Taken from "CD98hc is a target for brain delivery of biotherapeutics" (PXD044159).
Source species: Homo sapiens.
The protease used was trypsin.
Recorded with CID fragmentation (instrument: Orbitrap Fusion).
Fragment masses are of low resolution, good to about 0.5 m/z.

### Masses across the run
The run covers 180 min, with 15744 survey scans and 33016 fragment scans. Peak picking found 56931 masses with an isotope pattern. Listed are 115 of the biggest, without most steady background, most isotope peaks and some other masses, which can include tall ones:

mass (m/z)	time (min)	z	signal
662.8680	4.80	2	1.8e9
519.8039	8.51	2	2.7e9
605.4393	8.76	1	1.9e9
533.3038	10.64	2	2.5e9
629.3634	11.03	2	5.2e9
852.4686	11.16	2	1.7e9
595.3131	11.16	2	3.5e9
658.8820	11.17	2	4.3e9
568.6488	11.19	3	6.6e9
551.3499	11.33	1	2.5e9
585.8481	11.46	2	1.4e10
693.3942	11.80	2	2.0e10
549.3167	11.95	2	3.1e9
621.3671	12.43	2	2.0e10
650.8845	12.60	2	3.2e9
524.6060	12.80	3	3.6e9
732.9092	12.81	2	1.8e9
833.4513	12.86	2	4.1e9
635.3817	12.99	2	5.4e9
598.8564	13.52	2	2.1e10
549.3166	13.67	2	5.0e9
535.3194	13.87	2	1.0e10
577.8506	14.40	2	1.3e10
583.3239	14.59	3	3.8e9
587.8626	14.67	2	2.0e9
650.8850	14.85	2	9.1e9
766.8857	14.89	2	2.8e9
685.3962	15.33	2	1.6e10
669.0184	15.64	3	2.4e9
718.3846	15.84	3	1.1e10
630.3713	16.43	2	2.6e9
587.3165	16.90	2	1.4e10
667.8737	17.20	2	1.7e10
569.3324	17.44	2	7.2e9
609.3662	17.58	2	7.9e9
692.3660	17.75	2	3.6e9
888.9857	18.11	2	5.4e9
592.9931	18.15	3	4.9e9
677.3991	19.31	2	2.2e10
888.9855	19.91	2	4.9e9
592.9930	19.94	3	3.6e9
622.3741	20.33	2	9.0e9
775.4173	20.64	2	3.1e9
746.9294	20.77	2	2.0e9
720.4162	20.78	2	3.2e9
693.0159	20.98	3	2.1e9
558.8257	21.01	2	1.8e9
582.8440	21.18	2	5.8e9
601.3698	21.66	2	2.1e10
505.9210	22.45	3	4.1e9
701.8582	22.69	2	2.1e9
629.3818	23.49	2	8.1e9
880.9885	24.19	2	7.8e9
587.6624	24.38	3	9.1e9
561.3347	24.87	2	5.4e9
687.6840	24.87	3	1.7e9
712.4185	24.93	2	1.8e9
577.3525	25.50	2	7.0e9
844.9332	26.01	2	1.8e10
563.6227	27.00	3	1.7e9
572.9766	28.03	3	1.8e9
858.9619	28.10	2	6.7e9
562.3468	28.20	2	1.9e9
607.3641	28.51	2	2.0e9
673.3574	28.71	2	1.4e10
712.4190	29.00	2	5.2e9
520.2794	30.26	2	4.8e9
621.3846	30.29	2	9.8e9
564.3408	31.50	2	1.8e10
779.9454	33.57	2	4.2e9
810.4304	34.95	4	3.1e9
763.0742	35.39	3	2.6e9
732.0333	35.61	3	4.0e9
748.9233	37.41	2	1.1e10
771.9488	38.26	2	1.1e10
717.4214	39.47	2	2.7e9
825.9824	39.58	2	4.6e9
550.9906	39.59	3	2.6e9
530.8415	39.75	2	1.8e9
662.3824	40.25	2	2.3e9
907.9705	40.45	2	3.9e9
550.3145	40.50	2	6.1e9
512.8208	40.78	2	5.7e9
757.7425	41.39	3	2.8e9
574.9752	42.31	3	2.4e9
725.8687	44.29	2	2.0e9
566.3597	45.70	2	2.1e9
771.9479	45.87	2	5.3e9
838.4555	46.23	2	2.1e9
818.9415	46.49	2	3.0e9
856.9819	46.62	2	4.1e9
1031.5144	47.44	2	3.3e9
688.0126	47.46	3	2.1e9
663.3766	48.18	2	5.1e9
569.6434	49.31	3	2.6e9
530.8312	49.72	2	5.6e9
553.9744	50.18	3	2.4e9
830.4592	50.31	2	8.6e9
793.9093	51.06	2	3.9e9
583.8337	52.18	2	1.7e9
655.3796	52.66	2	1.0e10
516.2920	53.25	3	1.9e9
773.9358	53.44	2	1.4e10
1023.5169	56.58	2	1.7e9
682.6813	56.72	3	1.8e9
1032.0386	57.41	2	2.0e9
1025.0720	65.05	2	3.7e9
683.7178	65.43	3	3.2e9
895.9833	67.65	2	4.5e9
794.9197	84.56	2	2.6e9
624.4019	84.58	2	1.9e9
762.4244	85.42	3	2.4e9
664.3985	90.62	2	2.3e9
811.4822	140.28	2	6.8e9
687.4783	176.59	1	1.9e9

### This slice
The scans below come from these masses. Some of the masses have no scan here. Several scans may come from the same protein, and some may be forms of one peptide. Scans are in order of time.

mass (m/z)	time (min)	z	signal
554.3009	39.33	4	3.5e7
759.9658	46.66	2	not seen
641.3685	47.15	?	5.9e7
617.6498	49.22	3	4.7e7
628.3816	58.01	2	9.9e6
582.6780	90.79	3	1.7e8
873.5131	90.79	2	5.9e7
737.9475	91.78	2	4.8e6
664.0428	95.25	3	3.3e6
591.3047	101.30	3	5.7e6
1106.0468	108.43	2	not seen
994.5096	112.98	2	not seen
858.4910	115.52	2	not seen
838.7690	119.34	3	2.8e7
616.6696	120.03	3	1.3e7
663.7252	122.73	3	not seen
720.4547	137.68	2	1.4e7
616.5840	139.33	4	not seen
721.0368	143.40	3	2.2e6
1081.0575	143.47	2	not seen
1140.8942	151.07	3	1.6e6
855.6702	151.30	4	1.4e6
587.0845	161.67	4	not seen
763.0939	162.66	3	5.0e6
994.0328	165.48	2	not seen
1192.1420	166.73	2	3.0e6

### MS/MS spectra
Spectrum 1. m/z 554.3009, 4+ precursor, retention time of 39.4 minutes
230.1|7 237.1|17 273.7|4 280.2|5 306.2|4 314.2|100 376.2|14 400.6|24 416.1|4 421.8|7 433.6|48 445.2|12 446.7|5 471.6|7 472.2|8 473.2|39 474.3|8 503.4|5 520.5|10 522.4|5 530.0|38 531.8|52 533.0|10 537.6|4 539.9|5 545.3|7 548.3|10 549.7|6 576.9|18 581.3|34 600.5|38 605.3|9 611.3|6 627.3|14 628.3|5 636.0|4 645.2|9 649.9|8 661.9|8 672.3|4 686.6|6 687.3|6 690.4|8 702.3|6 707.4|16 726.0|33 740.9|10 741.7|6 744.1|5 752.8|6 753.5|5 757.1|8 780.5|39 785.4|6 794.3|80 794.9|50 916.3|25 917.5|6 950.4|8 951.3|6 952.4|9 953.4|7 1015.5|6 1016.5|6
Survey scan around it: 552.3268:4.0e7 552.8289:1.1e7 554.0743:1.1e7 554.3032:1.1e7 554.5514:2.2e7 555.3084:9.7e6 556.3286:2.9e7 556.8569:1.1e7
Peak identities: 314.2 is y4++ | 794.3 is b13++ | 531.8 is y9++ | 433.6 is y11+++ | 473.2 is y2 | 600.5 is y10++ | 530.0 is b13+++ | 581.3 is b15+++ | 726.0 is b12++ | 916.3 is b6 | 400.6 is y10+++ | 576.9 is b8++ | 237.1 is y2++ | 707.4 is y12++ | 627.3 is y4 | 376.2 is y1 | 445.2 is b2 | 605.3 is b9++ | 472.2 is y12+++ | 649.9 is y11++ | 474.3 is y2 13C | 757.1 is y13++ | 690.4 is b11++ | 661.9 is b10++ | 917.5 is b6 13C | 1015.5 is b7 | 702.3 is b4 | 503.4 is y8++ | 446.7 is y7++ | 628.3 is y4 13C
Top candidate: [TMT6plex]-SQPC[Carbamidomethyl]VDVHGLGAHPGPK[TMT6plex]
P(correct): 0.99
Alternatives: none

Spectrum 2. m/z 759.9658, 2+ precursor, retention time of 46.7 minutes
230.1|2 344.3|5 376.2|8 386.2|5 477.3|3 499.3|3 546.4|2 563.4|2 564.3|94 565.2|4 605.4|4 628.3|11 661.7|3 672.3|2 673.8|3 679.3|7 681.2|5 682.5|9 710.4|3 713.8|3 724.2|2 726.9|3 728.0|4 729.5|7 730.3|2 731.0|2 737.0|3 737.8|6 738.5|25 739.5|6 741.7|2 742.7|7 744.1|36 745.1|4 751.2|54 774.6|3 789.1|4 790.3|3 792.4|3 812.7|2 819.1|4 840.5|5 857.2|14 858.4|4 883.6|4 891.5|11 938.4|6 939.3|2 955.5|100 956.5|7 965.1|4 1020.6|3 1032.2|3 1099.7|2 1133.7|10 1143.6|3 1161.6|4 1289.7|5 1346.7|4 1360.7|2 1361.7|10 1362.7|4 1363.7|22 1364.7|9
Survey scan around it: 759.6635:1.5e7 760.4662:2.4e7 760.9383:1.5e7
Peak identities: 955.5 is b6 | 564.3 is y3 | 751.2 is precursor-H2O++ | 628.3 is b3 | 891.5 is y6 | 1133.7 is y8 | 376.2 is y1 | 679.3 is y4 | 956.5 is b6 13C | 938.4 is b6-NH3 | 840.5 is b5 | 386.2 is b1 | 565.2 is y3 13C | 792.4 is y5 | 710.4 is b4-NH3 | 1143.6 is b8 | 1020.6 is y7 | 499.3 is b2 | 477.3 is y2 | 546.4 is y3-H2O | 939.3 is b6-NH3 13C
Top candidate: [TMT6plex]-RLEVLDSTK[TMT6plex]
P(correct): 0.99
Alternatives: none

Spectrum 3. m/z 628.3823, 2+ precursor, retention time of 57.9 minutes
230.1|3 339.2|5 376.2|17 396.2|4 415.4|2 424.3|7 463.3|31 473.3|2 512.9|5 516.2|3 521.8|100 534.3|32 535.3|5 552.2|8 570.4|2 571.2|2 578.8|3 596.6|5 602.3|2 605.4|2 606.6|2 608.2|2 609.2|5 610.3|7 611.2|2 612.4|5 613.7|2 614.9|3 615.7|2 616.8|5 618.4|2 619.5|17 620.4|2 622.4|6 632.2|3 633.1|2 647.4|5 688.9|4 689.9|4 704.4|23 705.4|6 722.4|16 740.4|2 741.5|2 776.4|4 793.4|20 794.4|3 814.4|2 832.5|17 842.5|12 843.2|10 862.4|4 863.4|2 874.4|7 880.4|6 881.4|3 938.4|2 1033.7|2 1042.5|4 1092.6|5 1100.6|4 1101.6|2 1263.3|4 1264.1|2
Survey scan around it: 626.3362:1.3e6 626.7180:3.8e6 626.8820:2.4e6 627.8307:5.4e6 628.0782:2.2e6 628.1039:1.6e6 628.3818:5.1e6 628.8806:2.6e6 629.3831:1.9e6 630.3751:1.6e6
Peak identities: 521.8 is y8++ | 534.3 is y3 | 463.3 is y2 | 704.4 is y5 | 793.4 is b8 | 619.5 is precursor-H2O++ | 832.5 is y6 | 376.2 is y1 | 722.4 is b7 | 552.2 is b5 | 424.3 is b4 | 880.4 is b9 | 647.4 is y4 | 609.2 is b6 | 1042.5 is y8 | 862.4 is b9-H2O | 776.4 is b8-NH3 | 396.2 is a4 | 794.4 is b8 13C | 881.4 is b9 13C | 578.8 is y9++ | 473.3 is y7++ | 814.4 is y6-H2O
Top candidate: VNPIQGLASK[TMT6plex]
P(correct): 0.99
Alternatives: none

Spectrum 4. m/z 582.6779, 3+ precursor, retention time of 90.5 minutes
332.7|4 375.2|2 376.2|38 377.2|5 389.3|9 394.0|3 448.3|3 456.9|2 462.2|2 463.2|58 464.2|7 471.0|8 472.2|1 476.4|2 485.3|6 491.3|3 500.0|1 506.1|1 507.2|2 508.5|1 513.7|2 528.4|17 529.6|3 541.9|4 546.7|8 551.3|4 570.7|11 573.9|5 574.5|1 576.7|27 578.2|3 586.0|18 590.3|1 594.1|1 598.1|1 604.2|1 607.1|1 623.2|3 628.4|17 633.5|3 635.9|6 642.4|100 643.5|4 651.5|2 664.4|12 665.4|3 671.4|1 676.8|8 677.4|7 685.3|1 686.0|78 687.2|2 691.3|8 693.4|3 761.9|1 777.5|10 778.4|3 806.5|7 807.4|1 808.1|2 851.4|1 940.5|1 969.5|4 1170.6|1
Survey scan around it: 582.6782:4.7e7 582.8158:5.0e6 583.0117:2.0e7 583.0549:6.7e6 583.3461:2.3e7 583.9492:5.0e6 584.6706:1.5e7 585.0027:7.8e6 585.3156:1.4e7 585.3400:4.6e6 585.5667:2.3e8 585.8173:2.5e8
Peak identities: 642.4 is b9++ | 686.0 is b10++ | 463.2 is y2 | 376.2 is y1 | 586.0 is b8++ | 528.4 is b7++ | 664.4 is b4 | 777.5 is b5 | 389.3 is b5++ | 471.0 is b6++ | 691.3 is y4 | 806.5 is y5 | 464.2 is y2 13C | 485.3 is y6++ | 377.2 is y1 13C | 332.7 is b4++ | 541.9 is y7++ | 969.5 is y6 | 551.3 is b3 | 665.4 is b4 13C | 778.4 is b5 13C | 807.4 is y5 13C | 1170.6 is b8
Top candidate: [TMT6plex]-HALIIYDDLSK[TMT6plex]
P(correct): 0.99
Alternatives: none

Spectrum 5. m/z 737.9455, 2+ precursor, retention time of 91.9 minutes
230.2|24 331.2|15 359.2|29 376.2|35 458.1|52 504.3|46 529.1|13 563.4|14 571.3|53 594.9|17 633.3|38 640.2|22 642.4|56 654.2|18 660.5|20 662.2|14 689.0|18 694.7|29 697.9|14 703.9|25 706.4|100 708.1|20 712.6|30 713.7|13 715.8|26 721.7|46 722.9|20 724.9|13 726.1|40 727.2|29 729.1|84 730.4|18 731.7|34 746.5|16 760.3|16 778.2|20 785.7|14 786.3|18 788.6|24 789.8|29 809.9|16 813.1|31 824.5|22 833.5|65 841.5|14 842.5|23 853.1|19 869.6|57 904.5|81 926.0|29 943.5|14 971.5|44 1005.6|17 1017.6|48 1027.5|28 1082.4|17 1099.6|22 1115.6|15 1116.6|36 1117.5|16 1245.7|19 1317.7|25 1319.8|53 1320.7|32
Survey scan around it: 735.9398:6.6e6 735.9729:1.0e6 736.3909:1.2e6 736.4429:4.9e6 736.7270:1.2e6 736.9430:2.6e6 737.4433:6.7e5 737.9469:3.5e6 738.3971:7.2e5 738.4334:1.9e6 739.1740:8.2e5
Peak identities: 729.1 is precursor-H2O++ | 904.5 is y6 | 833.5 is y5 | 642.4 is b4 | 571.3 is b3 | 458.1 is b2 | 1017.6 is y7 | 504.3 is y2 | 971.5 is b7 | 633.3 is y3 | 1116.6 is y8 | 376.2 is y1 | 359.2 is b1 | 842.5 is b6 | 824.5 is b6-H2O | 1099.6 is b8 | 746.5 is y4 | 1117.5 is y8 13C | 331.2 is a1 | 943.5 is a7
Top candidate: [TMT6plex]-EVLASLEQK[TMT6plex]
P(correct): 0.99
Alternatives: none

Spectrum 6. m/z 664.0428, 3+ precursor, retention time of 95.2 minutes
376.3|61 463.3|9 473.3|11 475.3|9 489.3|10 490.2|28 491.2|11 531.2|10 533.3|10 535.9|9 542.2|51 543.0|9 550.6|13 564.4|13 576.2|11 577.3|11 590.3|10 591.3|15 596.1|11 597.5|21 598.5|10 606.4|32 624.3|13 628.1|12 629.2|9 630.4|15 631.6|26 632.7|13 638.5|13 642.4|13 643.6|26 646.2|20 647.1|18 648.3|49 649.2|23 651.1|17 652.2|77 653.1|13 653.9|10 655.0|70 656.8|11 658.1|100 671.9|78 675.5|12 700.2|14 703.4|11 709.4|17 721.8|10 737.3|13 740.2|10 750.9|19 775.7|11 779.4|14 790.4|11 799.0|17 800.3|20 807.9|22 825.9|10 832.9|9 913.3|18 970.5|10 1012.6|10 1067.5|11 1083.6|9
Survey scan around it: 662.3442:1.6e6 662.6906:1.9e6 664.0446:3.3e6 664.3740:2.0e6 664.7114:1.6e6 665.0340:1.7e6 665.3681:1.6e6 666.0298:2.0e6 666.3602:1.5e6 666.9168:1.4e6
Peak identities: 658.1 is precursor-H2O+++ | 671.9 is b10++ | 652.2 is y10++ | 376.3 is y1 | 542.2 is b8++ | 648.3 is y4 | 606.4 is b9++ | 490.2 is y2 | 649.2 is y4 13C | 800.3 is b5 | 750.9 is b12++ | 913.3 is b6 | 709.4 is y11++ | 591.3 is y3 | 779.4 is y5 | 700.2 is b11++ or y11-H2O++ | 596.1 is y9++ | 491.2 is y2 13C | 970.5 is b7 | 1083.6 is b8
Top candidate: [TMT6plex]-EGR[Deamidated]NIIGLQMGTNK[TMT6plex]
P(correct): 0.70
Alternatives: [TMT6plex]-EGRN[Deamidated]IIGLQMGTNK[TMT6plex], probability 0.15

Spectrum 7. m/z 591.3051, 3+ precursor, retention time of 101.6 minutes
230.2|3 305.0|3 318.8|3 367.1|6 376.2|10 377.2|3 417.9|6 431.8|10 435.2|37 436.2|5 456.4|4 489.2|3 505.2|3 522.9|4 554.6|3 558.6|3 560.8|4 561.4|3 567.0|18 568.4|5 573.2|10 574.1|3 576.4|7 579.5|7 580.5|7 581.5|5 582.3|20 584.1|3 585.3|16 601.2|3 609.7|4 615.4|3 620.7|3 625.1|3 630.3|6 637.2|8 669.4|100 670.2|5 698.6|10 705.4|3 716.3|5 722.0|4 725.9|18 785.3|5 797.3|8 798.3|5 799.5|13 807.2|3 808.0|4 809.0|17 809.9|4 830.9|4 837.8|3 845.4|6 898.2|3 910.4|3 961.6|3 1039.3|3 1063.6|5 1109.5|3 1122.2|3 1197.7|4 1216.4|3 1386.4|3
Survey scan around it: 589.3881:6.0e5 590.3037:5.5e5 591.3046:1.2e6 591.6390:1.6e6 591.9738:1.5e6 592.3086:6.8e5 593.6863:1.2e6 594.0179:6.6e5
Peak identities: 669.4 is b9++ | 435.2 is y3 | 725.9 is b10++ | 799.5 is b11++ | 431.8 is b5++ | 637.2 is y5 | 797.3 is y6 | 845.4 is b5-NH3 | 436.2 is y3 13C | 798.3 is y6 13C | 568.4 is b7++ | 716.3 is b4-NH3 | 1039.3 is y8 | 910.4 is y7
Top candidate: [TMT6plex]-ARFEELC[Carbamidomethyl]SDLFR
P(correct): 0.95
Alternatives: none

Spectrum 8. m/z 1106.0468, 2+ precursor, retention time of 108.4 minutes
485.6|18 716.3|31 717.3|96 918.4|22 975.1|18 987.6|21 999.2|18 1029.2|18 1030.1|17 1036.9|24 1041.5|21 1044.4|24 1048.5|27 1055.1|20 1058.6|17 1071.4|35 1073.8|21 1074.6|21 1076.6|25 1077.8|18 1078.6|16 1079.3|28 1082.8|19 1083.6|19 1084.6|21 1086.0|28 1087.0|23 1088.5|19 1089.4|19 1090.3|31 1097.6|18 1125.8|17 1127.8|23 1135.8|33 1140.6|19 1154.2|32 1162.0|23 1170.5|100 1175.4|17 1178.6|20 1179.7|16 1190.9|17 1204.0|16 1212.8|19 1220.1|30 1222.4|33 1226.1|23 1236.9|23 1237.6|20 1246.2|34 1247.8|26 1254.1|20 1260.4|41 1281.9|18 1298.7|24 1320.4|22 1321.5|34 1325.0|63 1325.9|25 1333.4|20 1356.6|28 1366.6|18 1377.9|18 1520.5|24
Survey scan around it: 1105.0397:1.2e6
Peak identities: -
Top candidate: no reliable match

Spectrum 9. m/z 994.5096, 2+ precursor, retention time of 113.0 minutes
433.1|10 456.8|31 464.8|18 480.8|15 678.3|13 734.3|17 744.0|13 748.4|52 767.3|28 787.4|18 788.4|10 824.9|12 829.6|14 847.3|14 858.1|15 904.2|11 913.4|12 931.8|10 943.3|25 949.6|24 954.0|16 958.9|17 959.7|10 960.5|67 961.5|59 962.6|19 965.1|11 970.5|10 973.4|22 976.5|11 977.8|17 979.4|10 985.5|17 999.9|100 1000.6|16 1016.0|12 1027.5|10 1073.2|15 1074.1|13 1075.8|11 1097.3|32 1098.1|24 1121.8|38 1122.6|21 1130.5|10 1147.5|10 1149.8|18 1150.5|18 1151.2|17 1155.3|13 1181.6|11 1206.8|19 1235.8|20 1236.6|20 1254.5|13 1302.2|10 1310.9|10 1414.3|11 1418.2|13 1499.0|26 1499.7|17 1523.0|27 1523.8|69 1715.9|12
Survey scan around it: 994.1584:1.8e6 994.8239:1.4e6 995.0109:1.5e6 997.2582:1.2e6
Peak identities: 985.5 is precursor-H2O++ | 734.3 is b5 | 847.3 is b6 | 1254.5 is y8 | 976.5 is b7-H2O or y6-H2O
Top candidate: [TMT6plex]-FGGQDIFMTEEQK[TMT6plex]
P(correct): 0.60
Alternatives: other, probability 0.40

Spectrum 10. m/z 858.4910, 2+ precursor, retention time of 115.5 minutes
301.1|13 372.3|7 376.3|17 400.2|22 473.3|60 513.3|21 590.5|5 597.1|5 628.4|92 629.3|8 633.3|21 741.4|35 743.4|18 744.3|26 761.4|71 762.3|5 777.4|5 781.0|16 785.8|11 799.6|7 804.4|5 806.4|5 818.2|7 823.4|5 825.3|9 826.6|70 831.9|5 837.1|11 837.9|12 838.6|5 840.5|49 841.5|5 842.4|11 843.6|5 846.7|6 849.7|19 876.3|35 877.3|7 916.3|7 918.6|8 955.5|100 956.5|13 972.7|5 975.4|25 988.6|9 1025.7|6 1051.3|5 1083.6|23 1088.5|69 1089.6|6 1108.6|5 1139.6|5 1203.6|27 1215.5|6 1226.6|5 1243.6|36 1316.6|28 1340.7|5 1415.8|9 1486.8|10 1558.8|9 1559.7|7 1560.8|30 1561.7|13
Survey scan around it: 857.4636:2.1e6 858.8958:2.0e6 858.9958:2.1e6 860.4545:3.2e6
Peak identities: 955.5 is b7 | 628.4 is b4 | 761.4 is y4 | 1088.5 is y7 | 473.3 is y2 | 840.5 is b6 | 1243.6 is b9 | 741.4 is b5 | 876.3 is y5 | 1316.6 is y9 | 1203.6 is y8 | 744.3 is y4-NH3 | 975.4 is y6 | 1083.6 is b8 | 400.2 is b2 | 633.3 is y3 | 513.3 is b3 | 849.7 is precursor-H2O++ | 743.4 is y4-H2O | 376.3 is y1 | 956.5 is b7 13C | 301.1 is b1 | 1415.8 is y10 | 629.3 is b4 13C | 877.3 is y5 13C | 372.3 is a2 | 1089.6 is y7 13C | 1226.6 is b9-NH3 | 841.5 is b6 13C | 1340.7 is b10 | 762.3 is y4 13C
Top candidate: [TMT6plex]-AVLDLVDQC[Carbamidomethyl]PK[TMT6plex]
P(correct): 0.99
Alternatives: none

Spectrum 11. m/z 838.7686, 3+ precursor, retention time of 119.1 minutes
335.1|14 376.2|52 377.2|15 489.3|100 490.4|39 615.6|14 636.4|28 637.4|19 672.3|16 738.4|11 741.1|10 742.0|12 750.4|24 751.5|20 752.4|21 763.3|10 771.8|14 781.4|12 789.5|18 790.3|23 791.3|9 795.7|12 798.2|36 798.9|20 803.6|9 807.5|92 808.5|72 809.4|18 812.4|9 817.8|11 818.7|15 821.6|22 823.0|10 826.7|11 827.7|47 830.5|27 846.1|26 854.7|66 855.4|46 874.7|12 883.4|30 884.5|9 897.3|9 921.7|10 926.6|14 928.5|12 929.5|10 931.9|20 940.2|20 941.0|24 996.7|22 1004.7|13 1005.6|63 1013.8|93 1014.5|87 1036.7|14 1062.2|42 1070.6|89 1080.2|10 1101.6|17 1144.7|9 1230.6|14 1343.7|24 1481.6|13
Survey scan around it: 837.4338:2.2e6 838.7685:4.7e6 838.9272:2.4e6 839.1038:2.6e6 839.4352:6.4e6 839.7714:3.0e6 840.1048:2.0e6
Peak identities: 489.3 is y2 | 1013.8 is b17++ | 807.5 is y5 | 854.7 is b14++ | 376.2 is y1 | 855.4 is y12-H2O++ | 490.4 is y2 13C | 798.2 is b13++ | 883.4 is b15++ | 636.4 is y3 | 750.4 is y4 | 940.2 is b16++ | 789.5 is y5-H2O or b13-NH3++ | 377.2 is y1 13C | 771.8 is y11++ | 741.1 is b12++ | 921.7 is y13++
Top candidate: INESTQNWHQLENIGNFIK[TMT6plex]
P(correct): 0.99
Alternatives: none

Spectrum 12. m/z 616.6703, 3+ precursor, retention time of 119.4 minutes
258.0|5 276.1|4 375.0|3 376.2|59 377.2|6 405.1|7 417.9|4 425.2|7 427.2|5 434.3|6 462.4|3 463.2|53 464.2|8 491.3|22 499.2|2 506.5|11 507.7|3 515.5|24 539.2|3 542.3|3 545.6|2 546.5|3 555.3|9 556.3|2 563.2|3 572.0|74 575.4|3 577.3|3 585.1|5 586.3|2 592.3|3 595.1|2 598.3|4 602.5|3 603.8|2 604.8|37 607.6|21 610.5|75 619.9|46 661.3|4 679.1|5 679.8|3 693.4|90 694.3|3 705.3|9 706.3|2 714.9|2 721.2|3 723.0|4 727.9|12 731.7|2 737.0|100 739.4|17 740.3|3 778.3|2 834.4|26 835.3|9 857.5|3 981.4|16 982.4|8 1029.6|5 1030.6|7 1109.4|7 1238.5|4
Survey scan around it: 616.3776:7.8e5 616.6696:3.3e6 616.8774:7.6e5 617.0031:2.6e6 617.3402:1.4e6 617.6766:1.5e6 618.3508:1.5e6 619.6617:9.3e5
Peak identities: 737.0 is b10++ | 572.0 is y7++ | 376.2 is y1 | 463.2 is y2 | 619.9 is b8++ | 834.4 is b5 | 491.3 is b6++ | 739.4 is y4 | 981.4 is b6 | 727.9 is b10-H2O++ | 555.3 is b7++ | 705.3 is b4 | 835.3 is b5 13C | 982.4 is b6 13C | 1109.4 is b7 | 434.3 is y5++ | 377.2 is y1 13C | 1238.5 is b8 | 577.3 is b3 | 740.3 is y4 13C | 592.3 is y3-H2O | 706.3 is b4 13C
Top candidate: [TMT6plex]-AYIQEFQEFSK[TMT6plex]
P(correct): 0.99
Alternatives: none

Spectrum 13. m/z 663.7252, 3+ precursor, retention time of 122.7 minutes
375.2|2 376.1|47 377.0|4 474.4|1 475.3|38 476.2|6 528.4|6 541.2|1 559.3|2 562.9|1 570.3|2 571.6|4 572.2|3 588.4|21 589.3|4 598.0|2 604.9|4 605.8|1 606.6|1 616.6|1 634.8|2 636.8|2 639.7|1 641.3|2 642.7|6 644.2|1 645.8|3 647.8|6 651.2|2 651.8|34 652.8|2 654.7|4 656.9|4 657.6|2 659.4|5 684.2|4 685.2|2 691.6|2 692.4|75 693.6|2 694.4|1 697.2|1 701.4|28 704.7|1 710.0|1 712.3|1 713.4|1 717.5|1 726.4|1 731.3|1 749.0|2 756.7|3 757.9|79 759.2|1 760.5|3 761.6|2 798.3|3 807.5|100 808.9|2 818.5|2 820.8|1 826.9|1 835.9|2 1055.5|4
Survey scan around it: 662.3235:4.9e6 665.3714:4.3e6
Peak identities: 807.5 is b13++ | 757.9 is b12++ | 692.4 is b11-H2O++ | 376.1 is y1 | 475.3 is y2 | 701.4 is b11++ | 588.4 is y3 | 476.2 is y2 13C | 528.4 is b7++ | 659.4 is y4 | 1055.5 is b7 | 589.3 is y3 13C | 377.0 is y1 13C | 656.9 is b10-H2O++ | 760.5 is y5 | 645.8 is y10++ | 749.0 is b12-H2O++ | 641.3 is y4-H2O | 761.6 is y5 13C
Top candidate: [TMT6plex]-ILDQENLSSTALVK[TMT6plex]
P(correct): 0.99
Alternatives: none

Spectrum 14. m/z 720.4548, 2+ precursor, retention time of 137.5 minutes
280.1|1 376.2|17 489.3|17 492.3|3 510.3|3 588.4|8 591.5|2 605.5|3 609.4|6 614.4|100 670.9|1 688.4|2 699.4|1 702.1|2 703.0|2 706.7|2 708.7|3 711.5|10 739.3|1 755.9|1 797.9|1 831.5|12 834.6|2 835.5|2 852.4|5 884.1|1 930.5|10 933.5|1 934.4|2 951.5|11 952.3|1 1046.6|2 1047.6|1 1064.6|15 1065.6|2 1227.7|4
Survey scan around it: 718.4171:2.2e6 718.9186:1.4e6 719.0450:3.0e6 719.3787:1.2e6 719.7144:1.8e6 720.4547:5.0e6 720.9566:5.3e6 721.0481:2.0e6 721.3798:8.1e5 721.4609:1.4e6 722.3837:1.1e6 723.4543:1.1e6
Peak identities: 614.4 is y9++ | 489.3 is y2 | 376.2 is y1 | 1064.6 is b10 | 831.5 is y5 | 951.5 is b9 | 930.5 is y6 | 711.5 is precursor-H2O++ | 588.4 is y3 | 609.4 is b6 | 852.4 is b8 | 1227.7 is y9 | 605.5 is y9-H2O++ | 510.3 is b5 | 492.3 is b5-H2O | 1065.6 is b10 13C | 1046.6 is b10-H2O | 933.5 is b9-H2O | 952.3 is b9 13C
Top candidate: VLPSIVNEVLK[TMT6plex]
P(correct): 0.99
Alternatives: none

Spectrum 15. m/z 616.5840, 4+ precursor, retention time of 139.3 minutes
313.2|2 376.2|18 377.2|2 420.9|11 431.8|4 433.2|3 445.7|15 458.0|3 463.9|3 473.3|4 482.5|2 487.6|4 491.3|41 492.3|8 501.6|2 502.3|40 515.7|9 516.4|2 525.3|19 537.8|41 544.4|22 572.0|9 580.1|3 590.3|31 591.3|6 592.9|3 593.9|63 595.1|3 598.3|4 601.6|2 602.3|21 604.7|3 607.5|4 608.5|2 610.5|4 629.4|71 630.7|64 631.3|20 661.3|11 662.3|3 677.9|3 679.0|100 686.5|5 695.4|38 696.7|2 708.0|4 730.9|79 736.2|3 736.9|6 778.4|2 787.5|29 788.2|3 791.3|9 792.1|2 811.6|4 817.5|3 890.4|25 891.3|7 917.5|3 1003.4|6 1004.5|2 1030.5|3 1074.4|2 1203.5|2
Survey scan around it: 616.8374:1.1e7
Peak identities: 730.9 is y11++ | 630.7 is y9++ | 537.8 is b8++ | 491.3 is y2 | 502.3 is b7++ | 695.4 is y10++ | 787.5 is y12++ | 890.4 is b6 | 602.3 is b9++ | 525.3 is y12+++ | 376.2 is y1 | 445.7 is b6++ | 420.9 is y9+++ | 791.3 is b5 | 492.3 is y2 13C | 891.3 is b6 13C | 1003.4 is b7 | 431.8 is y5++ | 1203.5 is b9 | 1074.4 is b8 | 377.2 is y1 13C | 792.1 is b5 13C | 1004.5 is b7 13C
Top candidate: [TMT6plex]-LGFEDVIAEPVTTHSFDK[TMT6plex]
P(correct): 0.99
Alternatives: none

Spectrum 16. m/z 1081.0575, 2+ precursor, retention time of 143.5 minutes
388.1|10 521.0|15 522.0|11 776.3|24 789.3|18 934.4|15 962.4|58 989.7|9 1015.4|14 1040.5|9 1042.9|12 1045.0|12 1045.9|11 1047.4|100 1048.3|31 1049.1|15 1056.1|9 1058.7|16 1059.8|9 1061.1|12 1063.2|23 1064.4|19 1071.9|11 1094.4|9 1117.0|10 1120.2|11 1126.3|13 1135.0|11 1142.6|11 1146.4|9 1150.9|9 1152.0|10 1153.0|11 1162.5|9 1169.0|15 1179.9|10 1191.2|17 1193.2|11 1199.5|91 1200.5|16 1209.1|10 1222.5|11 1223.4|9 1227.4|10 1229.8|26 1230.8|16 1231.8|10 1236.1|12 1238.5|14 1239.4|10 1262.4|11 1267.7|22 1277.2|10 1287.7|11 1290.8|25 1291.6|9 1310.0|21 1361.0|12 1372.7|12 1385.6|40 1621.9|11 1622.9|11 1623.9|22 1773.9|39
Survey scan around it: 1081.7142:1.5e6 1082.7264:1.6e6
Peak identities: 1199.5 is y11 | 962.4 is b6 | 1385.6 is y12 | 1773.9 is y15 | 776.3 is b5 | 789.3 is y7 | 1200.5 is y11 13C | 934.4 is a6 | 1015.4 is y9 | 1372.7 is b10 | 1071.9 is precursor-H2O++ | 388.1 is b2 | 1146.4 is b8
Top candidate: [TMT6plex]-SAPYQWPSPEAGIELMR
P(correct): 0.90
Alternatives: none

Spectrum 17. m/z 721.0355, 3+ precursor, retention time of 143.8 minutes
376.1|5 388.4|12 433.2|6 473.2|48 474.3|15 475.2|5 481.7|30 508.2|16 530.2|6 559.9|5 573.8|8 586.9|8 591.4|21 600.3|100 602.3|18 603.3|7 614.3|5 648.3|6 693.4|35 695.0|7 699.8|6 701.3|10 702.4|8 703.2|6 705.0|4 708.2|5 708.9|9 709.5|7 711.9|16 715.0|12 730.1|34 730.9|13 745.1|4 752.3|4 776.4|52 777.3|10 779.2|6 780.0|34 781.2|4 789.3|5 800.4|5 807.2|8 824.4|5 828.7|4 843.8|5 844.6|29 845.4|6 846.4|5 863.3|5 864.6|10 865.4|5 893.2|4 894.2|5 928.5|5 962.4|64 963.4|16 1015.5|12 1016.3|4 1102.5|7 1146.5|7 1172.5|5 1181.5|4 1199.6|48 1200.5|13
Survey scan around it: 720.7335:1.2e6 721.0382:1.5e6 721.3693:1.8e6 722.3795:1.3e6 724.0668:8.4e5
Same neutral mass as scan 16, in a different charge state and at about the same time. Shared peaks include scan 16's b5, b6, b8, y9 and y11.
Peak identities: 600.3 is y11++ | 962.4 is b6 | 776.4 is b5 | 1199.6 is y11 | 693.4 is y12++ | 481.7 is b6++ | 591.4 is y11-H2O++ | 963.4 is b6 13C | 508.2 is y9++ | 1200.5 is y11 13C | 715.0 is precursor-H2O+++ | 1015.5 is y9 | 777.3 is b5 13C | 701.3 is y6-NH3 | 573.8 is b8++ | 1146.5 is b8 | 1102.5 is y10 | 648.3 is b4 | 928.5 is b15++
Top candidate: [TMT6plex]-SAPYQWPSPEAGIELMR
P(correct): 0.90
Alternatives: none

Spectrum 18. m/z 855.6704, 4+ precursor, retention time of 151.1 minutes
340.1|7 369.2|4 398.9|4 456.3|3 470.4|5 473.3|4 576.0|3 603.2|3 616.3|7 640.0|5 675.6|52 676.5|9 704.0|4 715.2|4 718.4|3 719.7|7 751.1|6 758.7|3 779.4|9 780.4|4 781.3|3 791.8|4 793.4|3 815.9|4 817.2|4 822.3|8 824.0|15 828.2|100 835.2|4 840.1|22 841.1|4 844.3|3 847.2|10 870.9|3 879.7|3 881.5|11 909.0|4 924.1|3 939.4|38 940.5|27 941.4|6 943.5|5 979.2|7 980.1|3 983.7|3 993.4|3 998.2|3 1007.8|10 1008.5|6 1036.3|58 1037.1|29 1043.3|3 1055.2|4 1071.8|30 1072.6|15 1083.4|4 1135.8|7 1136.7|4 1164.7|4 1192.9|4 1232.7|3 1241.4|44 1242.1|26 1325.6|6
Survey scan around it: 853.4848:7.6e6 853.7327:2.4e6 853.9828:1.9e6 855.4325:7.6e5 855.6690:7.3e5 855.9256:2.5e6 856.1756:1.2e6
Peak identities: 828.2 is y24+++ | 1036.3 is y19++ | 675.6 is b10++ | 1241.4 is y24++ | 939.4 is b5 | 1071.8 is y20++ | 940.5 is b5 13C | 881.5 is y25+++ | 1007.8 is y18++ | 779.4 is b4 | 616.3 is b3 | 979.2 is y17++ | 1135.8 is y21++ | 943.5 is y16++ | 780.4 is b4 13C | 603.2 is y5 | 456.3 is b2 | 1043.3 is y9 | 879.7 is y15++ | 718.4 is y6
Top candidate: [TMT6plex]-LLC[Carbamidomethyl]YC[Carbamidomethyl]PGGQAGGAQQGFLLRDPLDDPDTR
P(correct): 0.99
Alternatives: none

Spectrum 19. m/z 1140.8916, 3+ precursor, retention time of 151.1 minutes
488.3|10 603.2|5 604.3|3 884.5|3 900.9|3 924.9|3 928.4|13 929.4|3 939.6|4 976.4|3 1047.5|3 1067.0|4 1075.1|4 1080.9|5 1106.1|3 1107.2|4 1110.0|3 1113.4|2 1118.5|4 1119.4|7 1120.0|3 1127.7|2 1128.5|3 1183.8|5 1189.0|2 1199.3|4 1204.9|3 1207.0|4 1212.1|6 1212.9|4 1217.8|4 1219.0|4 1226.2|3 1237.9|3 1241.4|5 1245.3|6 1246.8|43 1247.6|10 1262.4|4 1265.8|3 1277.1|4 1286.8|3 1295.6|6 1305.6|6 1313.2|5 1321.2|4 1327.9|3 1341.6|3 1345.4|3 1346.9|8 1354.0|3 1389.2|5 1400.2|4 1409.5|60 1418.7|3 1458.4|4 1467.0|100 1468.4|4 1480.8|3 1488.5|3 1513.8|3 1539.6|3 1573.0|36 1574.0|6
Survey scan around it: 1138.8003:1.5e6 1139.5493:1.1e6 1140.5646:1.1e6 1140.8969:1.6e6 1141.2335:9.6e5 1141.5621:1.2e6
Peak identities: 1467.0 is b25++ | 1409.5 is b24++ | 1246.8 is b21++ | 1573.0 is b27++ or y13 | 928.4 is y8 | 488.3 is y4 | 603.2 is y5 | 1321.2 is y25++ | 939.6 is b5 | 929.4 is y8 13C | 604.3 is y5 13C
Top candidate: [TMT6plex]-LLC[Carbamidomethyl]YC[Carbamidomethyl]PGGQAGGAQQGFLLRDPLDDPDTR picked at isotope +1
P(correct): 0.50
Alternatives: [TMT6plex]-LLC[Carbamidomethyl]YC[Carbamidomethyl]PGGQAGGAQ[Deamidated]QGFLLRDPLDDPDTR, probability 0.15; [TMT6plex]-LLC[Carbamidomethyl]YC[Carbamidomethyl]PGGQ[Deamidated]AGGAQQGFLLRDPLDDPDTR, probability 0.10; [TMT6plex]-LLC[Carbamidomethyl]YC[Carbamidomethyl]PGGQAGGAQQ[Deamidated]GFLLRDPLDDPDTR, probability 0.10

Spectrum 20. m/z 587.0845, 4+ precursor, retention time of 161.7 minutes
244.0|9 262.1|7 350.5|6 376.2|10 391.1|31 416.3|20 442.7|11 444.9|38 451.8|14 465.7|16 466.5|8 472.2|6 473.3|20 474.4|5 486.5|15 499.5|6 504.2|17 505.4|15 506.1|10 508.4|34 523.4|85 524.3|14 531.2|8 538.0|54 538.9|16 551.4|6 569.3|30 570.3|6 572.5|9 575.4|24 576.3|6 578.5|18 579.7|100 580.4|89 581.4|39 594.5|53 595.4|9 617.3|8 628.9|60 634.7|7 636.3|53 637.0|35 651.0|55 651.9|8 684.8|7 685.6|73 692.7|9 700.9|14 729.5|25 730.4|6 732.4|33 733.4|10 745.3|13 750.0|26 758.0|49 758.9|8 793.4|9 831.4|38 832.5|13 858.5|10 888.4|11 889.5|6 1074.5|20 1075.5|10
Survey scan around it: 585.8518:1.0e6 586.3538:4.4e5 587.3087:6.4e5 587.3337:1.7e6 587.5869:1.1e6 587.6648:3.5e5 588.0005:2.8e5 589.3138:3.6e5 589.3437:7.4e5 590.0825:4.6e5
Peak identities: 579.7 is y8++ | 523.4 is y7++ | 651.0 is b10++ | 538.0 is b8++ | 636.3 is y9++ | 594.5 is b9++ | 758.0 is y12++ | 831.4 is b5 | 732.4 is b4 | 729.5 is y11++ | 1074.5 is b8 | 465.7 is y6++ | 700.9 is y10++ | 832.5 is b5 13C | 745.3 is y4-NH3 | 888.4 is b6 | 376.2 is y1 | 733.4 is b4 13C | 1075.5 is b8 13C | 472.2 is b2 | 889.5 is b6 13C
Top candidate: [TMT6plex]-IELFVGGELIDPADDRK[TMT6plex]
P(correct): 0.99
Alternatives: none

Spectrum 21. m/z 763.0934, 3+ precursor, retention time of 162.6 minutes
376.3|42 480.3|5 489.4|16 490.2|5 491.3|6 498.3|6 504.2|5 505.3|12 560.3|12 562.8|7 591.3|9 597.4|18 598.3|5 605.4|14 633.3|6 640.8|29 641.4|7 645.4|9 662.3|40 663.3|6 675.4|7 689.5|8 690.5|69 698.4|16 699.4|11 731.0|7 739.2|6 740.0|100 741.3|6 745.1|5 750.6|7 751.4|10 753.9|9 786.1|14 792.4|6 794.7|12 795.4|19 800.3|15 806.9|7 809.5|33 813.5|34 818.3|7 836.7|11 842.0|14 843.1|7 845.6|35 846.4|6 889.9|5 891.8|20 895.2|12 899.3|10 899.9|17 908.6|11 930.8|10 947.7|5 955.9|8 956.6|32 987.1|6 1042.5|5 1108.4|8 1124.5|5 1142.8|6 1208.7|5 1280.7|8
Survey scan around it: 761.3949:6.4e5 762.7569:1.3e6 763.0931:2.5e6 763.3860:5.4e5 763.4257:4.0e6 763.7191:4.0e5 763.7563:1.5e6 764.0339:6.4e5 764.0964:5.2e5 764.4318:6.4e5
Peak identities: 740.0 is b12++ | 690.5 is b11++ | 376.3 is y1 | 662.3 is y4 | 813.5 is b13++ | 809.5 is y5 | 956.6 is b16++ | 640.8 is b10++ | 795.4 is y13++ | 786.1 is y13-H2O++ | 605.4 is y3 | 842.0 is b14++ | 908.6 is y6 | 899.3 is b15++ | 591.3 is b9++ | 645.4 is y4-NH3 | 1280.7 is b10 | 731.0 is b12-H2O++ | 562.8 is b8++ | 663.3 is y4 13C | 491.3 is y2 | 792.4 is y5-NH3 | 947.7 is b16-H2O++ | 1124.5 is b8
Top candidate: [TMT6plex]-LNLEPDNVGVVVFGNDK[TMT6plex]
P(correct): 0.99
Alternatives: none

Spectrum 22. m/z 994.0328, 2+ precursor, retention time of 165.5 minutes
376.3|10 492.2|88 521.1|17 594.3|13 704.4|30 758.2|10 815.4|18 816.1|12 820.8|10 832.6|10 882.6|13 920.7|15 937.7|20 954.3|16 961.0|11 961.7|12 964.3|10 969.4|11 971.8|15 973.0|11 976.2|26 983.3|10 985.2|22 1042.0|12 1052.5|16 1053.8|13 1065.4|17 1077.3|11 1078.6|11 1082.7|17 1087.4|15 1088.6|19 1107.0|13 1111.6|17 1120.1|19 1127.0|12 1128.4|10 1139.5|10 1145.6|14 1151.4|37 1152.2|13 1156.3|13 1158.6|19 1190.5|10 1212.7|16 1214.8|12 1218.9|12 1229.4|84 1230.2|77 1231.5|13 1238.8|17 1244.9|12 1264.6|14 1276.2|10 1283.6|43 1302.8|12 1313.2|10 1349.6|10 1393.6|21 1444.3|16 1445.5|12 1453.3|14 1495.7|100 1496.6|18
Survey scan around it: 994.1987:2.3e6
Peak identities: 1495.7 is y11 | 492.2 is b2 | 1283.6 is y9 | 1151.4 is b8 | 704.4 is b4 | 985.2 is precursor-H2O++ | 1393.6 is b10 | 1496.6 is y11 13C | 1111.6 is y7 | 1212.7 is y8 | 1264.6 is b9 | 594.3 is y3 | 376.3 is y1
Top candidate: [TMT6plex]-FDPDATQFIEFAK[TMT6plex]
P(correct): 0.99
Alternatives: none

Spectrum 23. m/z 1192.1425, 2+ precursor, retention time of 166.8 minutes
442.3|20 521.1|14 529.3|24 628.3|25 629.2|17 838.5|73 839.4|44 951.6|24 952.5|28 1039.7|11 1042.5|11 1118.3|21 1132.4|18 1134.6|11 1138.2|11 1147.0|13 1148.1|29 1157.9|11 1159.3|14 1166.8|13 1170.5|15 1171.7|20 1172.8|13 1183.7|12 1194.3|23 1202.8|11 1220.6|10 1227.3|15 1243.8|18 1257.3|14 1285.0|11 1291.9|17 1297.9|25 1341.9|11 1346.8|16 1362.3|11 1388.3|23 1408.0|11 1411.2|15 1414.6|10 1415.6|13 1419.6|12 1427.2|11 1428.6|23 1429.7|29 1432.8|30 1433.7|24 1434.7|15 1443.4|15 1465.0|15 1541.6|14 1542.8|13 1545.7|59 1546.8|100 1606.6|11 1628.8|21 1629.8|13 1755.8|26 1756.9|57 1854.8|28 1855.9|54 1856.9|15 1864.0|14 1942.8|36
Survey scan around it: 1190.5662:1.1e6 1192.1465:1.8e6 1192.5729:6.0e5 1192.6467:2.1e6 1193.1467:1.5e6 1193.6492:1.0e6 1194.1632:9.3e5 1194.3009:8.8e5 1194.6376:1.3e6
Peak identities: 838.5 is y7 | 1545.7 is b12 | 839.4 is y7 13C | 1432.8 is b11 | 1854.8 is y16 | 1755.8 is b14 | 628.3 is y5 | 1433.7 is b11 13C | 951.6 is y8 | 529.3 is b3 | 1428.6 is y12 | 1628.8 is y14 | 442.3 is b2 | 1629.8 is y14 13C | 1042.5 is b8
Top candidate: [TMT6plex]-VLSPESLSC[Carbamidomethyl]TEIPIPLNER
P(correct): 0.99
Alternatives: none

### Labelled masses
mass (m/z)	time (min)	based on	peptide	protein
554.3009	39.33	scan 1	[TMT6plex]-SQPC[Carbamidomethyl]VDVHGLGAHPGPK[TMT6plex]	JCAD
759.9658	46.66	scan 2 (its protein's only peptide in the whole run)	[TMT6plex]-RLEVLDSTK[TMT6plex]	UQCRFS1P1 (or a close relative) (rests on one peptide)
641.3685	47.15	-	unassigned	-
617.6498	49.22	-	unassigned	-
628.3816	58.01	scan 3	VNPIQGLASK[TMT6plex]	COX4I1
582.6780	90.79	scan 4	[TMT6plex]-HALIIYDDLSK[TMT6plex]	ATP5F1A
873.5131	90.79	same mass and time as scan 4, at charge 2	[TMT6plex]-HALIIYDDLSK[TMT6plex]	ATP5F1A
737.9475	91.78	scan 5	[TMT6plex]-EVLASLEQK[TMT6plex]	AFAP1L2
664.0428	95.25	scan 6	[TMT6plex]-EGR[Deamidated]NIIGLQMGTNK[TMT6plex] (site uncertain)	CNN1
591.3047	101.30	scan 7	[TMT6plex]-ARFEELC[Carbamidomethyl]SDLFR	HSPA1A (or a close relative)
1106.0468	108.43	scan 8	unassigned	-
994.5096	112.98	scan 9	[TMT6plex]-FGGQDIFMTEEQK[TMT6plex] (uncertain)	SCN2A (or a close relative), if the peptide is right
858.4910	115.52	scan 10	[TMT6plex]-AVLDLVDQC[Carbamidomethyl]PK[TMT6plex]	CMPK2
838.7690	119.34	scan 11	INESTQNWHQLENIGNFIK[TMT6plex]	CNN1
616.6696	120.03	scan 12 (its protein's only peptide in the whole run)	[TMT6plex]-AYIQEFQEFSK[TMT6plex]	OLFML1 (rests on one peptide)
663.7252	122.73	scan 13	[TMT6plex]-ILDQENLSSTALVK[TMT6plex]	AFAP1L2
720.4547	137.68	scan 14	VLPSIVNEVLK[TMT6plex]	PHB2
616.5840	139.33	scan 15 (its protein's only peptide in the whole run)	[TMT6plex]-LGFEDVIAEPVTTHSFDK[TMT6plex]	CAV2 (rests on one peptide)
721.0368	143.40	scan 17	[TMT6plex]-SAPYQWPSPEAGIELMR	AFAP1L2
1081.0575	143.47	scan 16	[TMT6plex]-SAPYQWPSPEAGIELMR	AFAP1L2
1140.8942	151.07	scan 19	[TMT6plex]-LLC[Carbamidomethyl]YC[Carbamidomethyl]PGGQAGGAQQGFLLRDPLDDPDTR picked at isotope +1 (uncertain)	CMPK2
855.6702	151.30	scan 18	[TMT6plex]-LLC[Carbamidomethyl]YC[Carbamidomethyl]PGGQAGGAQQGFLLRDPLDDPDTR	CMPK2
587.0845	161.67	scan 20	[TMT6plex]-IELFVGGELIDPADDRK[TMT6plex]	USP9X
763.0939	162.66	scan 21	[TMT6plex]-LNLEPDNVGVVVFGNDK[TMT6plex]	ATP5F1A
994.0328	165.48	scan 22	[TMT6plex]-FDPDATQFIEFAK[TMT6plex]	SCN2A
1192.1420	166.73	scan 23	[TMT6plex]-VLSPESLSC[Carbamidomethyl]TEIPIPLNER	JCAD

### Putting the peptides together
- Scans 1 and 23: 2 peptides of Junctional cadherin 5-associated protein (JCAD, Q9P266). These scans cover residues 235-253 and 782-798 of its 1359 residues.
- Scans 4 and 21: 2 peptides of ATP synthase F(1) complex subunit alpha, mitochondrial (ATP5F1A, P25705). These scans cover residues 107-123 and 306-316 of its 553 residues.
- Scans 5, 13, 16 and 17: 3 peptides of Actin filament-associated protein 1-like 2 (AFAP1L2, Q8N4X5). These scans cover residues 20-33, 158-174 and 707-715 of its 818 residues.
- Scans 6 and 11: 2 peptides of Calponin-1 (CNN1, P51911). These scans cover residues 75-93 and 159-172 of its 297 residues.
- Scans 10, 18 and 19: 2 peptides of UMP-CMP kinase 2, mitochondrial (CMPK2, Q5EBM0). These scans cover residues 115-143 and 235-245 of its 449 residues.